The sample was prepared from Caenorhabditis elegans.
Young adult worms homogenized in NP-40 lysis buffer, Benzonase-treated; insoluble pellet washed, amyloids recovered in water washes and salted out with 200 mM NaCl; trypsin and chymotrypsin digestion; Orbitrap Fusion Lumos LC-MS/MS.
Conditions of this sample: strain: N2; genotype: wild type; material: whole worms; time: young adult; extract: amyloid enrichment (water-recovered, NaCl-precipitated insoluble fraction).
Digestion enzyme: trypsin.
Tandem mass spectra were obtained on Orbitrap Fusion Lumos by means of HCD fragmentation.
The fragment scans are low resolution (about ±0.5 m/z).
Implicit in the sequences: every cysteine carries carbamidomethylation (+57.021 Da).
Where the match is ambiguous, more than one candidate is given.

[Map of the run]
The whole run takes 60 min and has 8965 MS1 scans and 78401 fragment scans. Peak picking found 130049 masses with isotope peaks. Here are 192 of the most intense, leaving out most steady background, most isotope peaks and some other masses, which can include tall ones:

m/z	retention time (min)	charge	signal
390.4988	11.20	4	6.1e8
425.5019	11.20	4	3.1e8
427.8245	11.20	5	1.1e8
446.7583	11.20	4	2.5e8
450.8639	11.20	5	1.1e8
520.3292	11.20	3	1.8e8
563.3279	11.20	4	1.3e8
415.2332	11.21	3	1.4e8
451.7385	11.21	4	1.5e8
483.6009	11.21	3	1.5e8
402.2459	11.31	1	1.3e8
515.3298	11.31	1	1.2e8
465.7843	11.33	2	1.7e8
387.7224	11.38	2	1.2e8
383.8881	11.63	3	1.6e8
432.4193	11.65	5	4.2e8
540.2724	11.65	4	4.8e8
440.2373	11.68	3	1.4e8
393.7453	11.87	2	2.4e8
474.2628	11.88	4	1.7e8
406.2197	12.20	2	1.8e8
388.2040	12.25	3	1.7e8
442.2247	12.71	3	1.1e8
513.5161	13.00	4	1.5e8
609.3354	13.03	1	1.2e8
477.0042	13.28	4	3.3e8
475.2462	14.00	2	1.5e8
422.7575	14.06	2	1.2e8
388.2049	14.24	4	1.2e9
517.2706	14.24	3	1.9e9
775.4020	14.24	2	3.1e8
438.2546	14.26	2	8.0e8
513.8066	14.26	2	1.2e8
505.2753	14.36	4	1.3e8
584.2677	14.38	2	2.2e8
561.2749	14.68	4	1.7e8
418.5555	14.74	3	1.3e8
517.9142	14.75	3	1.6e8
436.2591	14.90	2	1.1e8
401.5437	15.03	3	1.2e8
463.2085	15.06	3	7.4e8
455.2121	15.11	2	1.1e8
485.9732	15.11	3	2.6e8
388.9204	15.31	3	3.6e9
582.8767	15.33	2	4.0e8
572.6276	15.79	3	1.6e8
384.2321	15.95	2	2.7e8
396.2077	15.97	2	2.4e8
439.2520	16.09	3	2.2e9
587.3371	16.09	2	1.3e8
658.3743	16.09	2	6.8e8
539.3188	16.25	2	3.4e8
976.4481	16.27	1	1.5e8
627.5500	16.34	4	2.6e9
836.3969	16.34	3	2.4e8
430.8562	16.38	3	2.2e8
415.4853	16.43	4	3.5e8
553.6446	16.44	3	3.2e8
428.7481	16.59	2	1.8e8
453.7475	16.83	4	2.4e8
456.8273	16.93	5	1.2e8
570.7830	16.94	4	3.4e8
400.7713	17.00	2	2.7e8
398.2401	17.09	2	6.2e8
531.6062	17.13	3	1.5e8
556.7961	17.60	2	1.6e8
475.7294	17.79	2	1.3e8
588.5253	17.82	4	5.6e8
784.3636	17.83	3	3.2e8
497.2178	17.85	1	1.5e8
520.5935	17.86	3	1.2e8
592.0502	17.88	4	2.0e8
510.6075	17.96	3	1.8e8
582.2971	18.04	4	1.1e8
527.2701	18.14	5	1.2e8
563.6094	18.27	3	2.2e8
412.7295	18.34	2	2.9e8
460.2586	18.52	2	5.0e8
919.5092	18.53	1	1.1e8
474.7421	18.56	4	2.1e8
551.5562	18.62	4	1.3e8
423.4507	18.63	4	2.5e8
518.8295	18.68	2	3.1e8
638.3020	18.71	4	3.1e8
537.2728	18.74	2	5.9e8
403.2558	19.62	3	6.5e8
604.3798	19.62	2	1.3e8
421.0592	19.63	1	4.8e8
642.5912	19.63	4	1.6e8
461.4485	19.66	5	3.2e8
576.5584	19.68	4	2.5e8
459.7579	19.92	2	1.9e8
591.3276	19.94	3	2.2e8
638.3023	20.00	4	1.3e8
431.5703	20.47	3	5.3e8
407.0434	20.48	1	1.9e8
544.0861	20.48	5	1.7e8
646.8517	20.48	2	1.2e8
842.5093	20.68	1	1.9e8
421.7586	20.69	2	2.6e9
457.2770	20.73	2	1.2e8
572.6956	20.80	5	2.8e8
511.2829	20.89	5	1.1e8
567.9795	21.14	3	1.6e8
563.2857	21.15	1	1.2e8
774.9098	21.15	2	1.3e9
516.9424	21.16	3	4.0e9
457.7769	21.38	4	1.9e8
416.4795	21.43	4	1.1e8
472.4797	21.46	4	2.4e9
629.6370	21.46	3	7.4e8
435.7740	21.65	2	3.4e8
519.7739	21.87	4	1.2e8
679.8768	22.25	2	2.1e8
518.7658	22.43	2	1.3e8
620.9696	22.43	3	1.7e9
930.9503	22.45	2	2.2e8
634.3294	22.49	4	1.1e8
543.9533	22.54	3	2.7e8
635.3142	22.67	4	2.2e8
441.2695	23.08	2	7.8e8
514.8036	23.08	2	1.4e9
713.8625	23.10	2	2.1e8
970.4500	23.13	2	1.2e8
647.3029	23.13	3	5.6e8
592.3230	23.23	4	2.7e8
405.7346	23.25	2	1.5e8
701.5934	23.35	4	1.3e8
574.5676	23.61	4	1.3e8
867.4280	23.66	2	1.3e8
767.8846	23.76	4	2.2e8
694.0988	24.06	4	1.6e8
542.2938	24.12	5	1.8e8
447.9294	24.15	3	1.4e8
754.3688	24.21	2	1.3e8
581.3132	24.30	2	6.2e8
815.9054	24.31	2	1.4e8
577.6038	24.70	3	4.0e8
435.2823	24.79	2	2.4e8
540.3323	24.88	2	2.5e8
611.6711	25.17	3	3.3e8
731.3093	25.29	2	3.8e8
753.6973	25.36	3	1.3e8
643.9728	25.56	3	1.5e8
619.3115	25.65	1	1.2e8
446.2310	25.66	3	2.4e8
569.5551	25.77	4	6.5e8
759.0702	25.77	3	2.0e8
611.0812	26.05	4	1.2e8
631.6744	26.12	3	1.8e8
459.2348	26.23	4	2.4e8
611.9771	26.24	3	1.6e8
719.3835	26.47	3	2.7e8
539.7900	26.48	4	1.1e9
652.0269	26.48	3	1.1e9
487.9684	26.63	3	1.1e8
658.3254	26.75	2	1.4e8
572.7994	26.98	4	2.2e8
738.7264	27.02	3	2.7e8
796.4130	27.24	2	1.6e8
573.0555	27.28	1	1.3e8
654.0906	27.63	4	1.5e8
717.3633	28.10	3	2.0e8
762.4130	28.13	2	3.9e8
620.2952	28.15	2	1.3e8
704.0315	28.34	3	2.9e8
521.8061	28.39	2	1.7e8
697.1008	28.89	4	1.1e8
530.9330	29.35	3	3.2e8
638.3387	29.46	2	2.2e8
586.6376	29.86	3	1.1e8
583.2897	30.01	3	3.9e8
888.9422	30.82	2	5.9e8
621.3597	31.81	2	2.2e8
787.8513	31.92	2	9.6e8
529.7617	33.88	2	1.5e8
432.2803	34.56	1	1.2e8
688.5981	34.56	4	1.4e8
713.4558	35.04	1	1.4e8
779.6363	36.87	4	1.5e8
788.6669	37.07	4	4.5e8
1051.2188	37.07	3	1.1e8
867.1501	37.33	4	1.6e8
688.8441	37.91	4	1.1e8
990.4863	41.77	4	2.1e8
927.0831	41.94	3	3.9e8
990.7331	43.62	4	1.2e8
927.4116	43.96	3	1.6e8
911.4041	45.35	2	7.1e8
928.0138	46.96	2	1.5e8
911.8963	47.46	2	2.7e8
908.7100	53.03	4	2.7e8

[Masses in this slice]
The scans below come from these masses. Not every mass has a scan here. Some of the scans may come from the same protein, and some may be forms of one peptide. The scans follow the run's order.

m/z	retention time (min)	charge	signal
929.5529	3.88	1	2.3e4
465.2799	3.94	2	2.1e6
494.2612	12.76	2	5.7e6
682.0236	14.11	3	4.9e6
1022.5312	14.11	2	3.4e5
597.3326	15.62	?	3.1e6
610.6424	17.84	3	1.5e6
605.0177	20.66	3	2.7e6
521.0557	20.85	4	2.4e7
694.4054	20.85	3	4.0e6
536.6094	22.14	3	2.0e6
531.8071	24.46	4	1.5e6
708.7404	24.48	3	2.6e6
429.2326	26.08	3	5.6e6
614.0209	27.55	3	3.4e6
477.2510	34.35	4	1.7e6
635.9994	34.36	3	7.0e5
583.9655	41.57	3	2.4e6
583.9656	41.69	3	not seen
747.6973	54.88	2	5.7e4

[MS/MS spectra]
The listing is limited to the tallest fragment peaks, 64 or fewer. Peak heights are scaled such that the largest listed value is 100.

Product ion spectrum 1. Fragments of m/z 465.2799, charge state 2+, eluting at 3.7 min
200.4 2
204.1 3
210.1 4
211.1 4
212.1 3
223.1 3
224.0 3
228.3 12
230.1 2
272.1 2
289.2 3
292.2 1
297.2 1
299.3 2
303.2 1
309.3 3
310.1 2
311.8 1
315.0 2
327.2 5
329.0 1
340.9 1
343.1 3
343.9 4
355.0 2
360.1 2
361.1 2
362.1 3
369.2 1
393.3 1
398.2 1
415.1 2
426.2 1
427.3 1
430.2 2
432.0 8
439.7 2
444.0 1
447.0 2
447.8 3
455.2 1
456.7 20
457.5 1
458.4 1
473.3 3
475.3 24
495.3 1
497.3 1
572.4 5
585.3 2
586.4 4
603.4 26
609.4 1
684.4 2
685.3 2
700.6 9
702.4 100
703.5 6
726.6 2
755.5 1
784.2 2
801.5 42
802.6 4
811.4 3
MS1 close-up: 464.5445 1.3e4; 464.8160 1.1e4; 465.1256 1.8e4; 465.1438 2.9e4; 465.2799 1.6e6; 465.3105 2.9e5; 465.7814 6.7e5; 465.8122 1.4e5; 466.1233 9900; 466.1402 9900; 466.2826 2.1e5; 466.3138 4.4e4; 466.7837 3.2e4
Matched peaks:
y2 +NR	289.2
y4 +SV	475.3
y5 +Q	603.4
y6 +V	702.4
y7 +V	801.5
b3 +KVV	327.2
y5-H2O	585.3
y5-NH3	586.4
b2-H2O	210.1
b2-NH3	211.1
b3-H2O	309.3
b2 or b4++	228.3
y6 iso1	703.5
y7 iso1	802.6
What it could be: {"KVVQSVNR": "almost certain"}
From: Large ribosomal subunit protein uL2 (rpl-8, Q9XVF7)

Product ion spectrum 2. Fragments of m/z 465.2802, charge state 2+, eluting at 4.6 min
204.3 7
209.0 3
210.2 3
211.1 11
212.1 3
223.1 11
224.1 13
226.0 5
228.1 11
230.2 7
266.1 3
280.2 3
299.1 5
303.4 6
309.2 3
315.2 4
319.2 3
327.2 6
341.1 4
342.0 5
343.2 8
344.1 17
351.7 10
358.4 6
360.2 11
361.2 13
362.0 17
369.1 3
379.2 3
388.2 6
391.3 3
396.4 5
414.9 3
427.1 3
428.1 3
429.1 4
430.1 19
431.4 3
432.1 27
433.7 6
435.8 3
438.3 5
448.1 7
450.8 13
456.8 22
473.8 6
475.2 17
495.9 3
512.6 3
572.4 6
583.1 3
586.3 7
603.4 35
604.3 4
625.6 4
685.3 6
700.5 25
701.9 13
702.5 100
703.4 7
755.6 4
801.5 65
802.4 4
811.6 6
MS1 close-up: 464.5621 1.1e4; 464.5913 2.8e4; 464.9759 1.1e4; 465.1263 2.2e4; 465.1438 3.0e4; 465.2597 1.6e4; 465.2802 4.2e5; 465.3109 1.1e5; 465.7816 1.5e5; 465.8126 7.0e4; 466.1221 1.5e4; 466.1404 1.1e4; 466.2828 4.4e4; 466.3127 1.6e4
The same precursor as scan 1. Shared peaks include scan 1's b3, y4, y5, y6 and y7.
Matched peaks:
y3 +VNR	388.2
y4 +S	475.2
y5 +Q	603.4
y6 +V	702.5
y6++	351.7
y7 +V	801.5
b2 +KV	228.1
b3 +V	327.2
b7	755.6
y5-NH3	586.3
b2-H2O	210.2
b2-NH3	211.1
b3-H2O	309.2
b4-NH3	438.3
y5 iso1	604.3
y6 iso1	703.4
y7 iso1	802.4
What it could be: {"KVVQSVNR": "highly likely"}
From: Large ribosomal subunit protein uL2 (rpl-8, Q9XVF7)

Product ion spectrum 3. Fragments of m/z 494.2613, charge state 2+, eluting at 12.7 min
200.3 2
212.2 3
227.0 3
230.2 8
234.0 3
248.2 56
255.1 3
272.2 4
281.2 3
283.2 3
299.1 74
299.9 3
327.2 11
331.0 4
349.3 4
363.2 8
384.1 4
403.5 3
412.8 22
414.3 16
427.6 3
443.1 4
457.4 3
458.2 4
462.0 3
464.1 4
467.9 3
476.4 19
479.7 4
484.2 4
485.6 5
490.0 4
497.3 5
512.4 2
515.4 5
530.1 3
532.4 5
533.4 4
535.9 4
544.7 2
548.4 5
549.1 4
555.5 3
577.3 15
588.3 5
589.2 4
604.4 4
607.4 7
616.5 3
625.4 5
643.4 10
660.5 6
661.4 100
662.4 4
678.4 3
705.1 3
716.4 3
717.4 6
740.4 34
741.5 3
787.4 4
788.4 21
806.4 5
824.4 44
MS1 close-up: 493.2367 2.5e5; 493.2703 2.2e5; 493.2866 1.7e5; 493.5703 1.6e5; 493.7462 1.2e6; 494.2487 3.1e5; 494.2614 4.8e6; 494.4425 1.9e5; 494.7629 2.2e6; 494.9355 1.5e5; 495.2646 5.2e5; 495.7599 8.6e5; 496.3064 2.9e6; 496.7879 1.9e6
Matched peaks:
y2 +TK	248.2
y3 +D	363.2
y4 +L	476.4
y5 +K	604.4
y6 +G	661.4
y7 +Y	824.4
y7++	412.8
b2 +YY	327.2
b3 +G	384.1
b4 +K	512.4
b5 +L	625.4
b6 +D	740.4
y4-H2O	458.2
y6-H2O	643.4
b5-H2O	607.4
a2	299.1
y6 iso1	662.4
b6 iso1	741.5
What it could be: {"YYGKLDTK": "almost certain"}
From: Putative ATP synthase subunit f, mitochondrial (R53.4, Q22021)

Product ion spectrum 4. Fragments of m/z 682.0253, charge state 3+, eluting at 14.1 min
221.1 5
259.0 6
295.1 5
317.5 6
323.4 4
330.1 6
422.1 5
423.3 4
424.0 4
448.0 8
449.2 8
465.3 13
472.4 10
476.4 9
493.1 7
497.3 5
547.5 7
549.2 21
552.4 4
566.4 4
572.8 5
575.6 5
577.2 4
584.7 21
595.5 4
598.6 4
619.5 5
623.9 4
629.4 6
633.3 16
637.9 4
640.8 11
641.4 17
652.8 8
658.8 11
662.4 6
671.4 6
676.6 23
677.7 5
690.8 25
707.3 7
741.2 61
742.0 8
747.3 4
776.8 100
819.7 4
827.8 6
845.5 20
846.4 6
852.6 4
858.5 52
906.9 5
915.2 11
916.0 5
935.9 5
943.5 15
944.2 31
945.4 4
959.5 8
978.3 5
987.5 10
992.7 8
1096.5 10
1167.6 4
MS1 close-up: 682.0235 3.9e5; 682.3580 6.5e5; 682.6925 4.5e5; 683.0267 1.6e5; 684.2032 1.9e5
Matched peaks:
y5	633.3
y7 +PD	845.5
y8 +N	959.5
y9 +H	1096.5
y9++	549.2
y10 +A	1167.6
y11++ +I	640.8
y12++ +V	690.8
y13++ +T	741.2
y14++ +A	776.8
y15++ +Y	858.5
y16++ +N	915.2
y17++ +G	943.5
y18++ +S	987.5
b4	330.1
b5 +Y	493.1
b8-NH3	747.3
y7 iso1	846.4
What it could be: {"ASGNYATVIAHNPDTKKTR": "almost certain"}
From: Large ribosomal subunit protein uL2 (rpl-8, Q9XVF7)

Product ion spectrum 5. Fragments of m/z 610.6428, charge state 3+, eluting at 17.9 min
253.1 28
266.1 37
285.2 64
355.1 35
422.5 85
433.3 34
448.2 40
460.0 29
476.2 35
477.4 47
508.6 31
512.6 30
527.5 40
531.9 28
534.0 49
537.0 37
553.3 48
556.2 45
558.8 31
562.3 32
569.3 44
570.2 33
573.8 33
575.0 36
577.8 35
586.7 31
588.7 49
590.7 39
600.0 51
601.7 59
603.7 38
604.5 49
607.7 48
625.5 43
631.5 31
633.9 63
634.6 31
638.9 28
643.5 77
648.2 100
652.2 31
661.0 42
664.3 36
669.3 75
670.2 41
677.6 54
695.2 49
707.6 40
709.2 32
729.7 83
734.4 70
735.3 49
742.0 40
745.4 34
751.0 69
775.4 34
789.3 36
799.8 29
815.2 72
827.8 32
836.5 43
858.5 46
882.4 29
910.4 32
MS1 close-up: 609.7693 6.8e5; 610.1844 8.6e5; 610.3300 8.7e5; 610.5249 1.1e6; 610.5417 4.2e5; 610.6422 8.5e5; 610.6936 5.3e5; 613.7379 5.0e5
Relative to scan 4, this peptide measures about 214.15 Da lighter. Shifted by that mass, divided by the ion's charge: that scan's y7 to 631.5 (y5 here), y8 to 745.4 (y6 here), y9 to 882.4 (y7 here), y11++ to 534.0 (y9++ here), y13++ to 633.9 (y11++ here).
Matched peaks:
y5	631.5
y6 +N	745.4
y7 +H	882.4
y8++ +A	477.4
y9++ +I	534.0
y11++ +TV	633.9
y12++ +A	669.3
y13++ +Y	751.0
y15++ +GN	836.5
What it could be: {"ASGNYATVIAHNPDTK[+43.0058]K": "more likely than not", "ASGNYATVIAHNPDTKK[+43.0058]": "less likely"}
From: Large ribosomal subunit protein uL2 (rpl-8, Q9XVF7), if the peptide is right

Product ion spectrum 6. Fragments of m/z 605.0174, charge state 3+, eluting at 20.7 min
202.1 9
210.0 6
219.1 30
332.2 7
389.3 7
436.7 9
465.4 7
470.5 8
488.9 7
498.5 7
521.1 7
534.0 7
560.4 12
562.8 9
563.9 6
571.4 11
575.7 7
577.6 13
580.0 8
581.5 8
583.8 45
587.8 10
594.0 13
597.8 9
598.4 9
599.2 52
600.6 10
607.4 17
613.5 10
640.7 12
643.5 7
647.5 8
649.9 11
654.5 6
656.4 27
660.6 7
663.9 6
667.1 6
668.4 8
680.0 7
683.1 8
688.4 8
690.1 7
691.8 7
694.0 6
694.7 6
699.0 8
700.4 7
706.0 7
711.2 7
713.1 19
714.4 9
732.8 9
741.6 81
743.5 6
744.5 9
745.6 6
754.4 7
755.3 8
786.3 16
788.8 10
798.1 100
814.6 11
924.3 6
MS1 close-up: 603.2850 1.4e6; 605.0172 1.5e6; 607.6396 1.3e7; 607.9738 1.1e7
Matched peaks:
y4	470.5
y5 +K	598.4
y7 +TD	814.6
y11++	571.4
y13++ +VA	656.4
y14++ +L	713.1
y15++ +G	741.6
y16++ +I	798.1
b2 +AM[+15.9949]	219.1
b3 +I	332.2
b4 +G	389.3
b9	786.3
y5-NH3 or y17+++	581.5
p-H2O+++	599.2
What it could be: {"AM[+15.9949]IGLVAGGGRTDKPLLK": "almost certain"}
From: Large ribosomal subunit protein uL2 (rpl-8, Q9XVF7)

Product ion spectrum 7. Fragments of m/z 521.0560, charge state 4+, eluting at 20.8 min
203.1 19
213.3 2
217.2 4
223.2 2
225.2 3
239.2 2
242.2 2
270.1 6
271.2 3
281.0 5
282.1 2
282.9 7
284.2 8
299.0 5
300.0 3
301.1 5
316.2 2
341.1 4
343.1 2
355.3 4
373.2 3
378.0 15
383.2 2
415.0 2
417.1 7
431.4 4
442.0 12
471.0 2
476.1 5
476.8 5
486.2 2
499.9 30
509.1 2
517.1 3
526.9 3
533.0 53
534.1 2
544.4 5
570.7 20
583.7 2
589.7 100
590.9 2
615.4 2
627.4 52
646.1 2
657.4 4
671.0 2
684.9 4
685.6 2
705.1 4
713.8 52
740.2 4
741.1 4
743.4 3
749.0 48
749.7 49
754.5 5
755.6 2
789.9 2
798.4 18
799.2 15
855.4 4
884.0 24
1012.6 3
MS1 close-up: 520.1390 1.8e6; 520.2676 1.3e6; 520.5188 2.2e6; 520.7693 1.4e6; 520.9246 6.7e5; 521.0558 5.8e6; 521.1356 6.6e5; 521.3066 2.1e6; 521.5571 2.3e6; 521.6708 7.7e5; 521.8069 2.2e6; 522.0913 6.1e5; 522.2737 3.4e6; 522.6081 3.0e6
Matched peaks:
y4	431.4
y5 +L	544.4
y6 +L	657.4
y7 +P	754.5
y7++	378.0
y8++ +K	442.0
y13++	684.9
y14++ +G	713.8
y15++ +A	749.0
y15+++	499.9
y16++ +V	798.4
y16+++	533.0
y17+++ +L	570.7
y18++ +G	884.0
y18+++	589.7
y19+++ +I	627.4
b2 +AM	203.1
b3 +I	316.2
b4 +G	373.2
b5 +L	486.2
y7 iso1	755.6
What it could be: {"AMIGLVAGGGRTDKPLLKAGR": "almost certain"}
From: Large ribosomal subunit protein uL2 (rpl-8, Q9XVF7)

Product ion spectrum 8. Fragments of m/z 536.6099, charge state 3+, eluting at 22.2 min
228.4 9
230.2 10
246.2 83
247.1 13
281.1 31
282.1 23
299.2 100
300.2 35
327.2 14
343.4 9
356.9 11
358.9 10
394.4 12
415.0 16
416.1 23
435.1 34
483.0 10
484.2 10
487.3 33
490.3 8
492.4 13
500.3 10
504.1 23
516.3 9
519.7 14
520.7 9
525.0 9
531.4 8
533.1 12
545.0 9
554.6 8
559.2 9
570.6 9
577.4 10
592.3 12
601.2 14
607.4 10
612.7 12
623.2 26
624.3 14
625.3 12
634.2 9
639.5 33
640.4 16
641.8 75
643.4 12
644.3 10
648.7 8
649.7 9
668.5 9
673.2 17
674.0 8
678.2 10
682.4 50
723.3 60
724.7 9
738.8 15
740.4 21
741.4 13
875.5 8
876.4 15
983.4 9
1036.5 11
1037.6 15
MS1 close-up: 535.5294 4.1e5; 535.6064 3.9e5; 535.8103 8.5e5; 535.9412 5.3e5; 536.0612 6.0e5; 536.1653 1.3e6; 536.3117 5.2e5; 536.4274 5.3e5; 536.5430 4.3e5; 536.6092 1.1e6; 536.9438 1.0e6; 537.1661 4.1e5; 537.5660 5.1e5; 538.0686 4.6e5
Compared with scan 3, the neutral mass is about 620.30 Da heavier. The peaks in common include scan 3's b2 and b6. Shifted by that mass, divided by the ion's charge: that scan's y3 to 983.4 (y8 here), y7++ to 723.3 (y12++ here).
Matched peaks:
y2 +VK	246.2
y5 +FMD	639.5
y7++ +TK	435.1
y8 +D	983.4
y11++ +GKL	641.8
y12++ +Y	723.3
b2 +YY	327.2
b6	740.4
b5-H2O	607.4
a2	299.2
y4 or y8++	492.4
y5 iso1	640.4
b6 iso1	741.4
What it could be: {"YYGKLDTKFMDVK": "almost certain"}
From: Putative ATP synthase subunit f, mitochondrial (R53.4, Q22021)

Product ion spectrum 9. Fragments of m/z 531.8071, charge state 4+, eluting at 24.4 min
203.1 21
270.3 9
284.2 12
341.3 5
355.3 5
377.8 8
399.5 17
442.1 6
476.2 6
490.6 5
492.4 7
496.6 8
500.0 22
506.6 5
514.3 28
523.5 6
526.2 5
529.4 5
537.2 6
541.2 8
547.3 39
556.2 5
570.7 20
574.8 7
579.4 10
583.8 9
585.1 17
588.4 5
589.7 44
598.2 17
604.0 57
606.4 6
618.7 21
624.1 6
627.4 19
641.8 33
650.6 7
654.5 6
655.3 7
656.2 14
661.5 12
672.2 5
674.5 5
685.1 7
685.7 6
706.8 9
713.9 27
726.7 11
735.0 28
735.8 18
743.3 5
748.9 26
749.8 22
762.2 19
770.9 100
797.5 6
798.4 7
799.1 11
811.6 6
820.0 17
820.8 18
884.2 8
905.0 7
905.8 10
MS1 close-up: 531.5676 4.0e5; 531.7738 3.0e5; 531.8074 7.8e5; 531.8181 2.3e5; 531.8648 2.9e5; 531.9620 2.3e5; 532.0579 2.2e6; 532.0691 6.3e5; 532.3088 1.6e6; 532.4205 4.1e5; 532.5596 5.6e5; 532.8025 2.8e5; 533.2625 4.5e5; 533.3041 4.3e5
Matched peaks:
y7++	377.8
y13++	706.8
y15++ +AG	770.9
y15+++	514.3
y16++ +V	820.0
y16+++	547.3
y18++ +GL	905.0
y18+++	604.0
y19+++ +I	641.8
b2 +AM	203.1
b11++	492.4
What it could be: {"AMIGLVAGGGRTDK[+43.0058]PLLKAGR": "less likely", "AMIGLVAGGGRTDKPLLK[+43.0058]AGR": "less likely"}
From: Large ribosomal subunit protein uL2 (rpl-8, Q9XVF7), if the peptide is right

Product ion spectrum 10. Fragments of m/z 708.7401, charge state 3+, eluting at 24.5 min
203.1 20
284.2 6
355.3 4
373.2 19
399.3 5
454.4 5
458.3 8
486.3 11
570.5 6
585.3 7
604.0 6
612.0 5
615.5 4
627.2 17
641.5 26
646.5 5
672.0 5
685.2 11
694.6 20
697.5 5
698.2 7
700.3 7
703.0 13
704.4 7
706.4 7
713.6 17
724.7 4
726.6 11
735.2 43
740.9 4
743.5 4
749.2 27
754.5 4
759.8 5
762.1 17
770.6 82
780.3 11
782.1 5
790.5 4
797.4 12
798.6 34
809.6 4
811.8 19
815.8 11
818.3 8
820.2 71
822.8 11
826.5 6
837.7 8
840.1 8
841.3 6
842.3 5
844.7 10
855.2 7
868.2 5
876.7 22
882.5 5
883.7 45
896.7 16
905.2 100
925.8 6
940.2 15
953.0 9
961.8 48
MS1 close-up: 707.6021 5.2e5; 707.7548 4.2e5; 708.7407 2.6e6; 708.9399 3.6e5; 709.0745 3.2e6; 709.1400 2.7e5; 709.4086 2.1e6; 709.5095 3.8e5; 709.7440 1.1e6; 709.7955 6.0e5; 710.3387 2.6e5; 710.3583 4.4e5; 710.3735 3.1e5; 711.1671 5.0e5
Relative to scan 7, this peptide measures about 43.00 Da heavier. Shared peaks include scan 7's b2, b4 and b5. Moved by the same mass, divided by the ion's charge: scan 7's y7 to 797.4, y13++ to 706.4, y14++ to 735.2, y15++ to 770.6, y16++ to 820.2.
Matched peaks:
y7	797.4
y8 +K	925.8
y13++	706.4
y14++ +G	735.2
y15++ +A	770.6
y16++ +V	820.2
y17++ +L	876.7
y18++ +G	905.2
y19++ +I	961.8
y20+++ +M	685.2
b2 +AM	203.1
b4 +IG	373.2
b5 +L	486.3
b6 +V	585.3
p-H2O+++	703.0
What it could be: {"AMIGLVAGGGRTDKPLLK[+43.0058]AGR": "more likely than not"}
From: Large ribosomal subunit protein uL2 (rpl-8, Q9XVF7), if the peptide is right

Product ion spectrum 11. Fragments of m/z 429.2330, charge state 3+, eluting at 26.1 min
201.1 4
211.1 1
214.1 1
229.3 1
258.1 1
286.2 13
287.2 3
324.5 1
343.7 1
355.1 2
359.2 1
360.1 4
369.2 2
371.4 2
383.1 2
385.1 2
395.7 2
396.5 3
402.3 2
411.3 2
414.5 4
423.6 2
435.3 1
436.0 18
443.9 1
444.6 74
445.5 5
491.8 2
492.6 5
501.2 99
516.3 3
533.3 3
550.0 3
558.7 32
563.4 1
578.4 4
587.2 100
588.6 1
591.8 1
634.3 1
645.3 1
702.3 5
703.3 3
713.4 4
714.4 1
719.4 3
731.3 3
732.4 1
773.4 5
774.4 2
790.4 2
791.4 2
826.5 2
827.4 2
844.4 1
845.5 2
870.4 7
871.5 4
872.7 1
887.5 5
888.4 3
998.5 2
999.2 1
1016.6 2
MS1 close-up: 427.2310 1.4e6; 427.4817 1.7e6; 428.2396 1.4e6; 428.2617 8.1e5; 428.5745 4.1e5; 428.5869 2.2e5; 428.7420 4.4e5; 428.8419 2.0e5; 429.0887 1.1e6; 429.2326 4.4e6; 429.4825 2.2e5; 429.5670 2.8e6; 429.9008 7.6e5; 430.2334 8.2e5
Matched peaks:
y3 +ARR	402.3
y4 +M	533.3
y5 +W	719.4
y5++	360.1
y6 +A	790.4
y7 +P	887.5
y7++	444.6
y8++ +L	501.2
y9++ +D	558.7
y10++ +G	587.2
b3 +LGD	286.2
y3-NH3	385.1
y4-NH3	516.3
y5-NH3	702.3
y7-NH3++	436.0
y5-NH3 iso1	703.3
y6 iso1	791.4
y7 iso1	888.4
What it could be: {"LGDLPAWMARR": "almost certain"}
From: Putative ATP synthase subunit f, mitochondrial (R53.4, Q22021)

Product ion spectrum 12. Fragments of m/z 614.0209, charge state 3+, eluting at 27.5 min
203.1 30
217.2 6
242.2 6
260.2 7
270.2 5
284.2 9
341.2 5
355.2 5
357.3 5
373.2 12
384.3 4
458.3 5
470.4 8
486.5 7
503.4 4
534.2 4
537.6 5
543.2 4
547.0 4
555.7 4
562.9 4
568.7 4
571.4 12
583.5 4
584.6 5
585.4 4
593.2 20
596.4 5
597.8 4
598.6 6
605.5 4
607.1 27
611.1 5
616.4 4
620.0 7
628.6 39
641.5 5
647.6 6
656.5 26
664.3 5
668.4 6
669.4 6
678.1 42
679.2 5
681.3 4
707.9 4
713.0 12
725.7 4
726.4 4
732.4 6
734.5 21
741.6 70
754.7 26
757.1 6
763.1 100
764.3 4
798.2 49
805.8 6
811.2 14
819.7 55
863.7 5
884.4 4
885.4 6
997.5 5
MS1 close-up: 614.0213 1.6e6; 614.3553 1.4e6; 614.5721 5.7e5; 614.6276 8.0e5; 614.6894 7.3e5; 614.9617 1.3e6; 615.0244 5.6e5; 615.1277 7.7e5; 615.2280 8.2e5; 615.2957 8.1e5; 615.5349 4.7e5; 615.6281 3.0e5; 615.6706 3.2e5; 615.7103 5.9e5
Relative to scan 7, the neutral mass is about 241.15 Da lighter. Shared peaks include that scan's b2. Shifted by that mass, divided by the ion's charge: that scan's y14++ to 593.2 (y11++ here), y15++ to 628.6 (y12++ here), y16++ to 678.1 (y13++ here), y18++ to 763.1 (y15++ here).
Matched peaks:
y2 +LK	260.2
y4 +PL	470.4
y5 +K[+43.0058]	641.5
y11++	593.2
y12++ +A	628.6
y13++ +V	678.1
y15++ +GL	763.1
y16++ +I	819.7
b2 +AM	203.1
b7	656.5
y2-H2O	242.2
y3 or b4	373.2
y14++ or b15++	734.5
What it could be: {"AMIGLVAGGGRTDK[+43.0058]PLLK": "more likely than not"}
From: Large ribosomal subunit protein uL2 (rpl-8, Q9XVF7), if the peptide is right

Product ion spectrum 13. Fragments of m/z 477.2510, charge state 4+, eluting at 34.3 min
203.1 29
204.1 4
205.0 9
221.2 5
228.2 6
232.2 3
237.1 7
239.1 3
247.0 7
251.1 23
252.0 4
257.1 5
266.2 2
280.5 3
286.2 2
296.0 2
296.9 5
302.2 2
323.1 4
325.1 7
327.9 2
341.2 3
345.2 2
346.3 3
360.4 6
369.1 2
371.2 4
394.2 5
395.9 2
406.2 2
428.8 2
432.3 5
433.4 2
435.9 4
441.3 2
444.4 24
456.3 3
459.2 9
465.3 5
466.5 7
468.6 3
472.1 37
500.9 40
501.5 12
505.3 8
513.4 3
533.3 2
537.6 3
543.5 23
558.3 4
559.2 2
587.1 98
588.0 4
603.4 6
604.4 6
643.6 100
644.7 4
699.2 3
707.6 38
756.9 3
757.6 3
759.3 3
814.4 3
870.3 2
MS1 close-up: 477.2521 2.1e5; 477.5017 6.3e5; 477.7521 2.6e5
Against scan 11, this peptide measures about 620.30 Da heavier. Recurring here: that scan's y4, y7++, y8++ and y10++.
Matched peaks:
y4	533.3
y7++ +PAW	444.4
y8++ +L	500.9
y10++ +GD	587.1
y11++ +L	643.6
y12++ +K	707.6
y12+++	472.1
y13+++ +V	505.3
y14+++ +D	543.5
b3 +FMD	394.2
a2	251.1
What it could be: {"FMDVKLGDLPAWMARR": "almost certain"}
From: Putative ATP synthase subunit f, mitochondrial (R53.4, Q22021)

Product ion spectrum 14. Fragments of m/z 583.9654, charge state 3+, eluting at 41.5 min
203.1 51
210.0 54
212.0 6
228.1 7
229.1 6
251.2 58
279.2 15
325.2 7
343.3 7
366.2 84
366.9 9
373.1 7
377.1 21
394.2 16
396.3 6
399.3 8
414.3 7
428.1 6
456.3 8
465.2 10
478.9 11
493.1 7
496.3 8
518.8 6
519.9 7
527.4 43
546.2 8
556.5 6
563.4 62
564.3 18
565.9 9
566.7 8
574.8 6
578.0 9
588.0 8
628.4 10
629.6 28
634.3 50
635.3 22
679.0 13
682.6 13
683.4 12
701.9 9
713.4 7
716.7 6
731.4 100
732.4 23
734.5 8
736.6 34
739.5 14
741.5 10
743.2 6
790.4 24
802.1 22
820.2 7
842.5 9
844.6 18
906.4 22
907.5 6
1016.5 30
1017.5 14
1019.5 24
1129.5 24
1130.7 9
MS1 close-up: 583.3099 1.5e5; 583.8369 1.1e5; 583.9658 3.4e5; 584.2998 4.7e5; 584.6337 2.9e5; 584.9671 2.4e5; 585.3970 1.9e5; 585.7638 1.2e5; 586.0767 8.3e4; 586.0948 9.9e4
Against scan 13, the neutral mass is about 156.10 Da lighter. Shared peaks include that scan's b3. Shifted by that mass, divided by the ion's charge: that scan's y4 to 377.1 (y3 here), y12++ to 629.6 (y11++ here).
Matched peaks:
y3 +MAR	377.1
y4 +W	563.4
y5 +A	634.3
y6 +P	731.4
y7 +L	844.6
y9 +GD	1016.5
y10 +L	1129.5
y11++ +K	629.6
y13++ +DV	736.6
y14++ +M	802.1
b2 +FM	279.2
b3 +D	394.2
b4 +V	493.1
b6 +KL	734.5
b7++ +G	396.3
b8 +D	906.4
b9 +L	1019.5
y2-H2O	228.1
y4-NH3	546.2
y6-H2O	713.4
a2	251.2
a3	366.2
a4	465.2
p-H2O+++	578.0
y4 iso1	564.3
y5 iso1	635.3
y6 iso1	732.4
b8 iso1	907.5
y9 iso1	1017.5
What it could be: {"FMDVKLGDLPAWMAR": "almost certain"}
From: Putative ATP synthase subunit f, mitochondrial (R53.4, Q22021)

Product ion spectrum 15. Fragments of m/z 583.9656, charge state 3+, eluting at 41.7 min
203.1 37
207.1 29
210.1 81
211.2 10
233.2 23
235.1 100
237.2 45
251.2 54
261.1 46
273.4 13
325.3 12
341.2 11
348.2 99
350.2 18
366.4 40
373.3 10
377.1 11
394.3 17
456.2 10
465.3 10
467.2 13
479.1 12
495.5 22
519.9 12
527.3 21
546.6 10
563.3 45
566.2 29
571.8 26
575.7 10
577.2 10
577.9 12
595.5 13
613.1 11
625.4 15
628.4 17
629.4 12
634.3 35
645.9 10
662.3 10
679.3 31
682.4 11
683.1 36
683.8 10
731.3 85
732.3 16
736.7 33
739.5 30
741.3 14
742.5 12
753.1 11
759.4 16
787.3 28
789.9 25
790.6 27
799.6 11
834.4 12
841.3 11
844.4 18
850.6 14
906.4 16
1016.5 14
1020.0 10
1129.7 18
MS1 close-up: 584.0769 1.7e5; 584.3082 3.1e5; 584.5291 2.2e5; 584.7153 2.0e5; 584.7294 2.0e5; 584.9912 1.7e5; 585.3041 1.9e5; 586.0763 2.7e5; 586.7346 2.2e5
Same precursor as scan 14 and at about the same time. Recurring here: that scan's y3, y4, y5, y6, y7, y9, y10 and y13++.
Matched peaks:
y3 +MAR	377.1
y4 +W	563.3
y5 +A	634.3
y6 +P	731.3
y7 +L	844.4
y9 +GD	1016.5
y10 +L	1129.7
y12++ +VK	679.3
y13++ +D	736.7
b3 +FMD	394.3
b8	906.4
b13++	753.1
b2-H2O	261.1
a2	251.2
y6++ or a3	366.4
y6 iso1	732.3
What it could be: {"FMDVKLGDLPAWMAR": "almost certain"}
From: Putative ATP synthase subunit f, mitochondrial (R53.4, Q22021)

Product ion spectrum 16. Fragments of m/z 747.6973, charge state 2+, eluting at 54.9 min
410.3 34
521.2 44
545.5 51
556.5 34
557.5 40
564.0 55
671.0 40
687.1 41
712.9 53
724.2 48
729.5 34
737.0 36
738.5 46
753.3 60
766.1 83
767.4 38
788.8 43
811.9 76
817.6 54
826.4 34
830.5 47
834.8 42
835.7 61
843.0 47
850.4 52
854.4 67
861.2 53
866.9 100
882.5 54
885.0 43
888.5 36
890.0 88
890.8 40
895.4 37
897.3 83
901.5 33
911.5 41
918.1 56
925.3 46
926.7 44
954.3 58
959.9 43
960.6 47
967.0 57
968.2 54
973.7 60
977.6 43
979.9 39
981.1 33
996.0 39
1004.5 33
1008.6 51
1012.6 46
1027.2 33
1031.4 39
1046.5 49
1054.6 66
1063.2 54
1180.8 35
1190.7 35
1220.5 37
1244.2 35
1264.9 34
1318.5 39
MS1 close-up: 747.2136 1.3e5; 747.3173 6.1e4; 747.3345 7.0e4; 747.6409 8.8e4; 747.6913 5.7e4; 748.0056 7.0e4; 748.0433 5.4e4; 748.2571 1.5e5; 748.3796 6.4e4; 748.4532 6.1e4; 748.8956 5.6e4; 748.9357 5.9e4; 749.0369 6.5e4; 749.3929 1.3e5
Matched peaks: nothing assigned
What it could be: unidentified

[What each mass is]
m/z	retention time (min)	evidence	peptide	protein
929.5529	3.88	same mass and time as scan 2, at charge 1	KVVQSVNR	rpl-8
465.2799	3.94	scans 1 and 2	KVVQSVNR	rpl-8
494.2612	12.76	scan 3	YYGKLDTK	R53.4
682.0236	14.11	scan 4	ASGNYATVIAHNPDTKKTR	rpl-8
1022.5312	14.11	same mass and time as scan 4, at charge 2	ASGNYATVIAHNPDTKKTR	rpl-8
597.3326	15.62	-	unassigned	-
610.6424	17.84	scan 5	ASGNYATVIAHNPDTK[+43.0058]K (uncertain)	rpl-8, if the peptide is right
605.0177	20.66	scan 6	AM[+15.9949]IGLVAGGGRTDKPLLK	rpl-8
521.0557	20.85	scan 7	AMIGLVAGGGRTDKPLLKAGR	rpl-8
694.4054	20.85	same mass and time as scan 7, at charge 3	AMIGLVAGGGRTDKPLLKAGR	rpl-8
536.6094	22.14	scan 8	YYGKLDTKFMDVK	R53.4
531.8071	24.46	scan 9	AMIGLVAGGGRTDK[+43.0058]PLLKAGR (only a guess)	rpl-8, if the peptide is right
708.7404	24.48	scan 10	AMIGLVAGGGRTDKPLLK[+43.0058]AGR (uncertain)	rpl-8, if the peptide is right
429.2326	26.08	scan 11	LGDLPAWMARR	R53.4
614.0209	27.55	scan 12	AMIGLVAGGGRTDK[+43.0058]PLLK (uncertain)	rpl-8, if the peptide is right
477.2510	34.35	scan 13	FMDVKLGDLPAWMARR	R53.4
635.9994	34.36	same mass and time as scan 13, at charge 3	FMDVKLGDLPAWMARR	R53.4
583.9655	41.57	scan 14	FMDVKLGDLPAWMAR	R53.4
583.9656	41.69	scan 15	FMDVKLGDLPAWMAR	R53.4
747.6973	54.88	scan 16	unassigned	-

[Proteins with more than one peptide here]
- Scans 1, 2, 4, 6 and 7: 4 peptides of Large ribosomal subunit protein uL2 (rpl-8, Q9XVF7). These scans cover residues 129-147 and 156-184 of its 260 residues. Scans 5, 9, 10 and 12 may belong here too.
- Scans 3, 8, 11, 13, 14 and 15: 5 peptides of Putative ATP synthase subunit f, mitochondrial (R53.4, Q22021). These scans cover residues 66-89 of its 153 residues.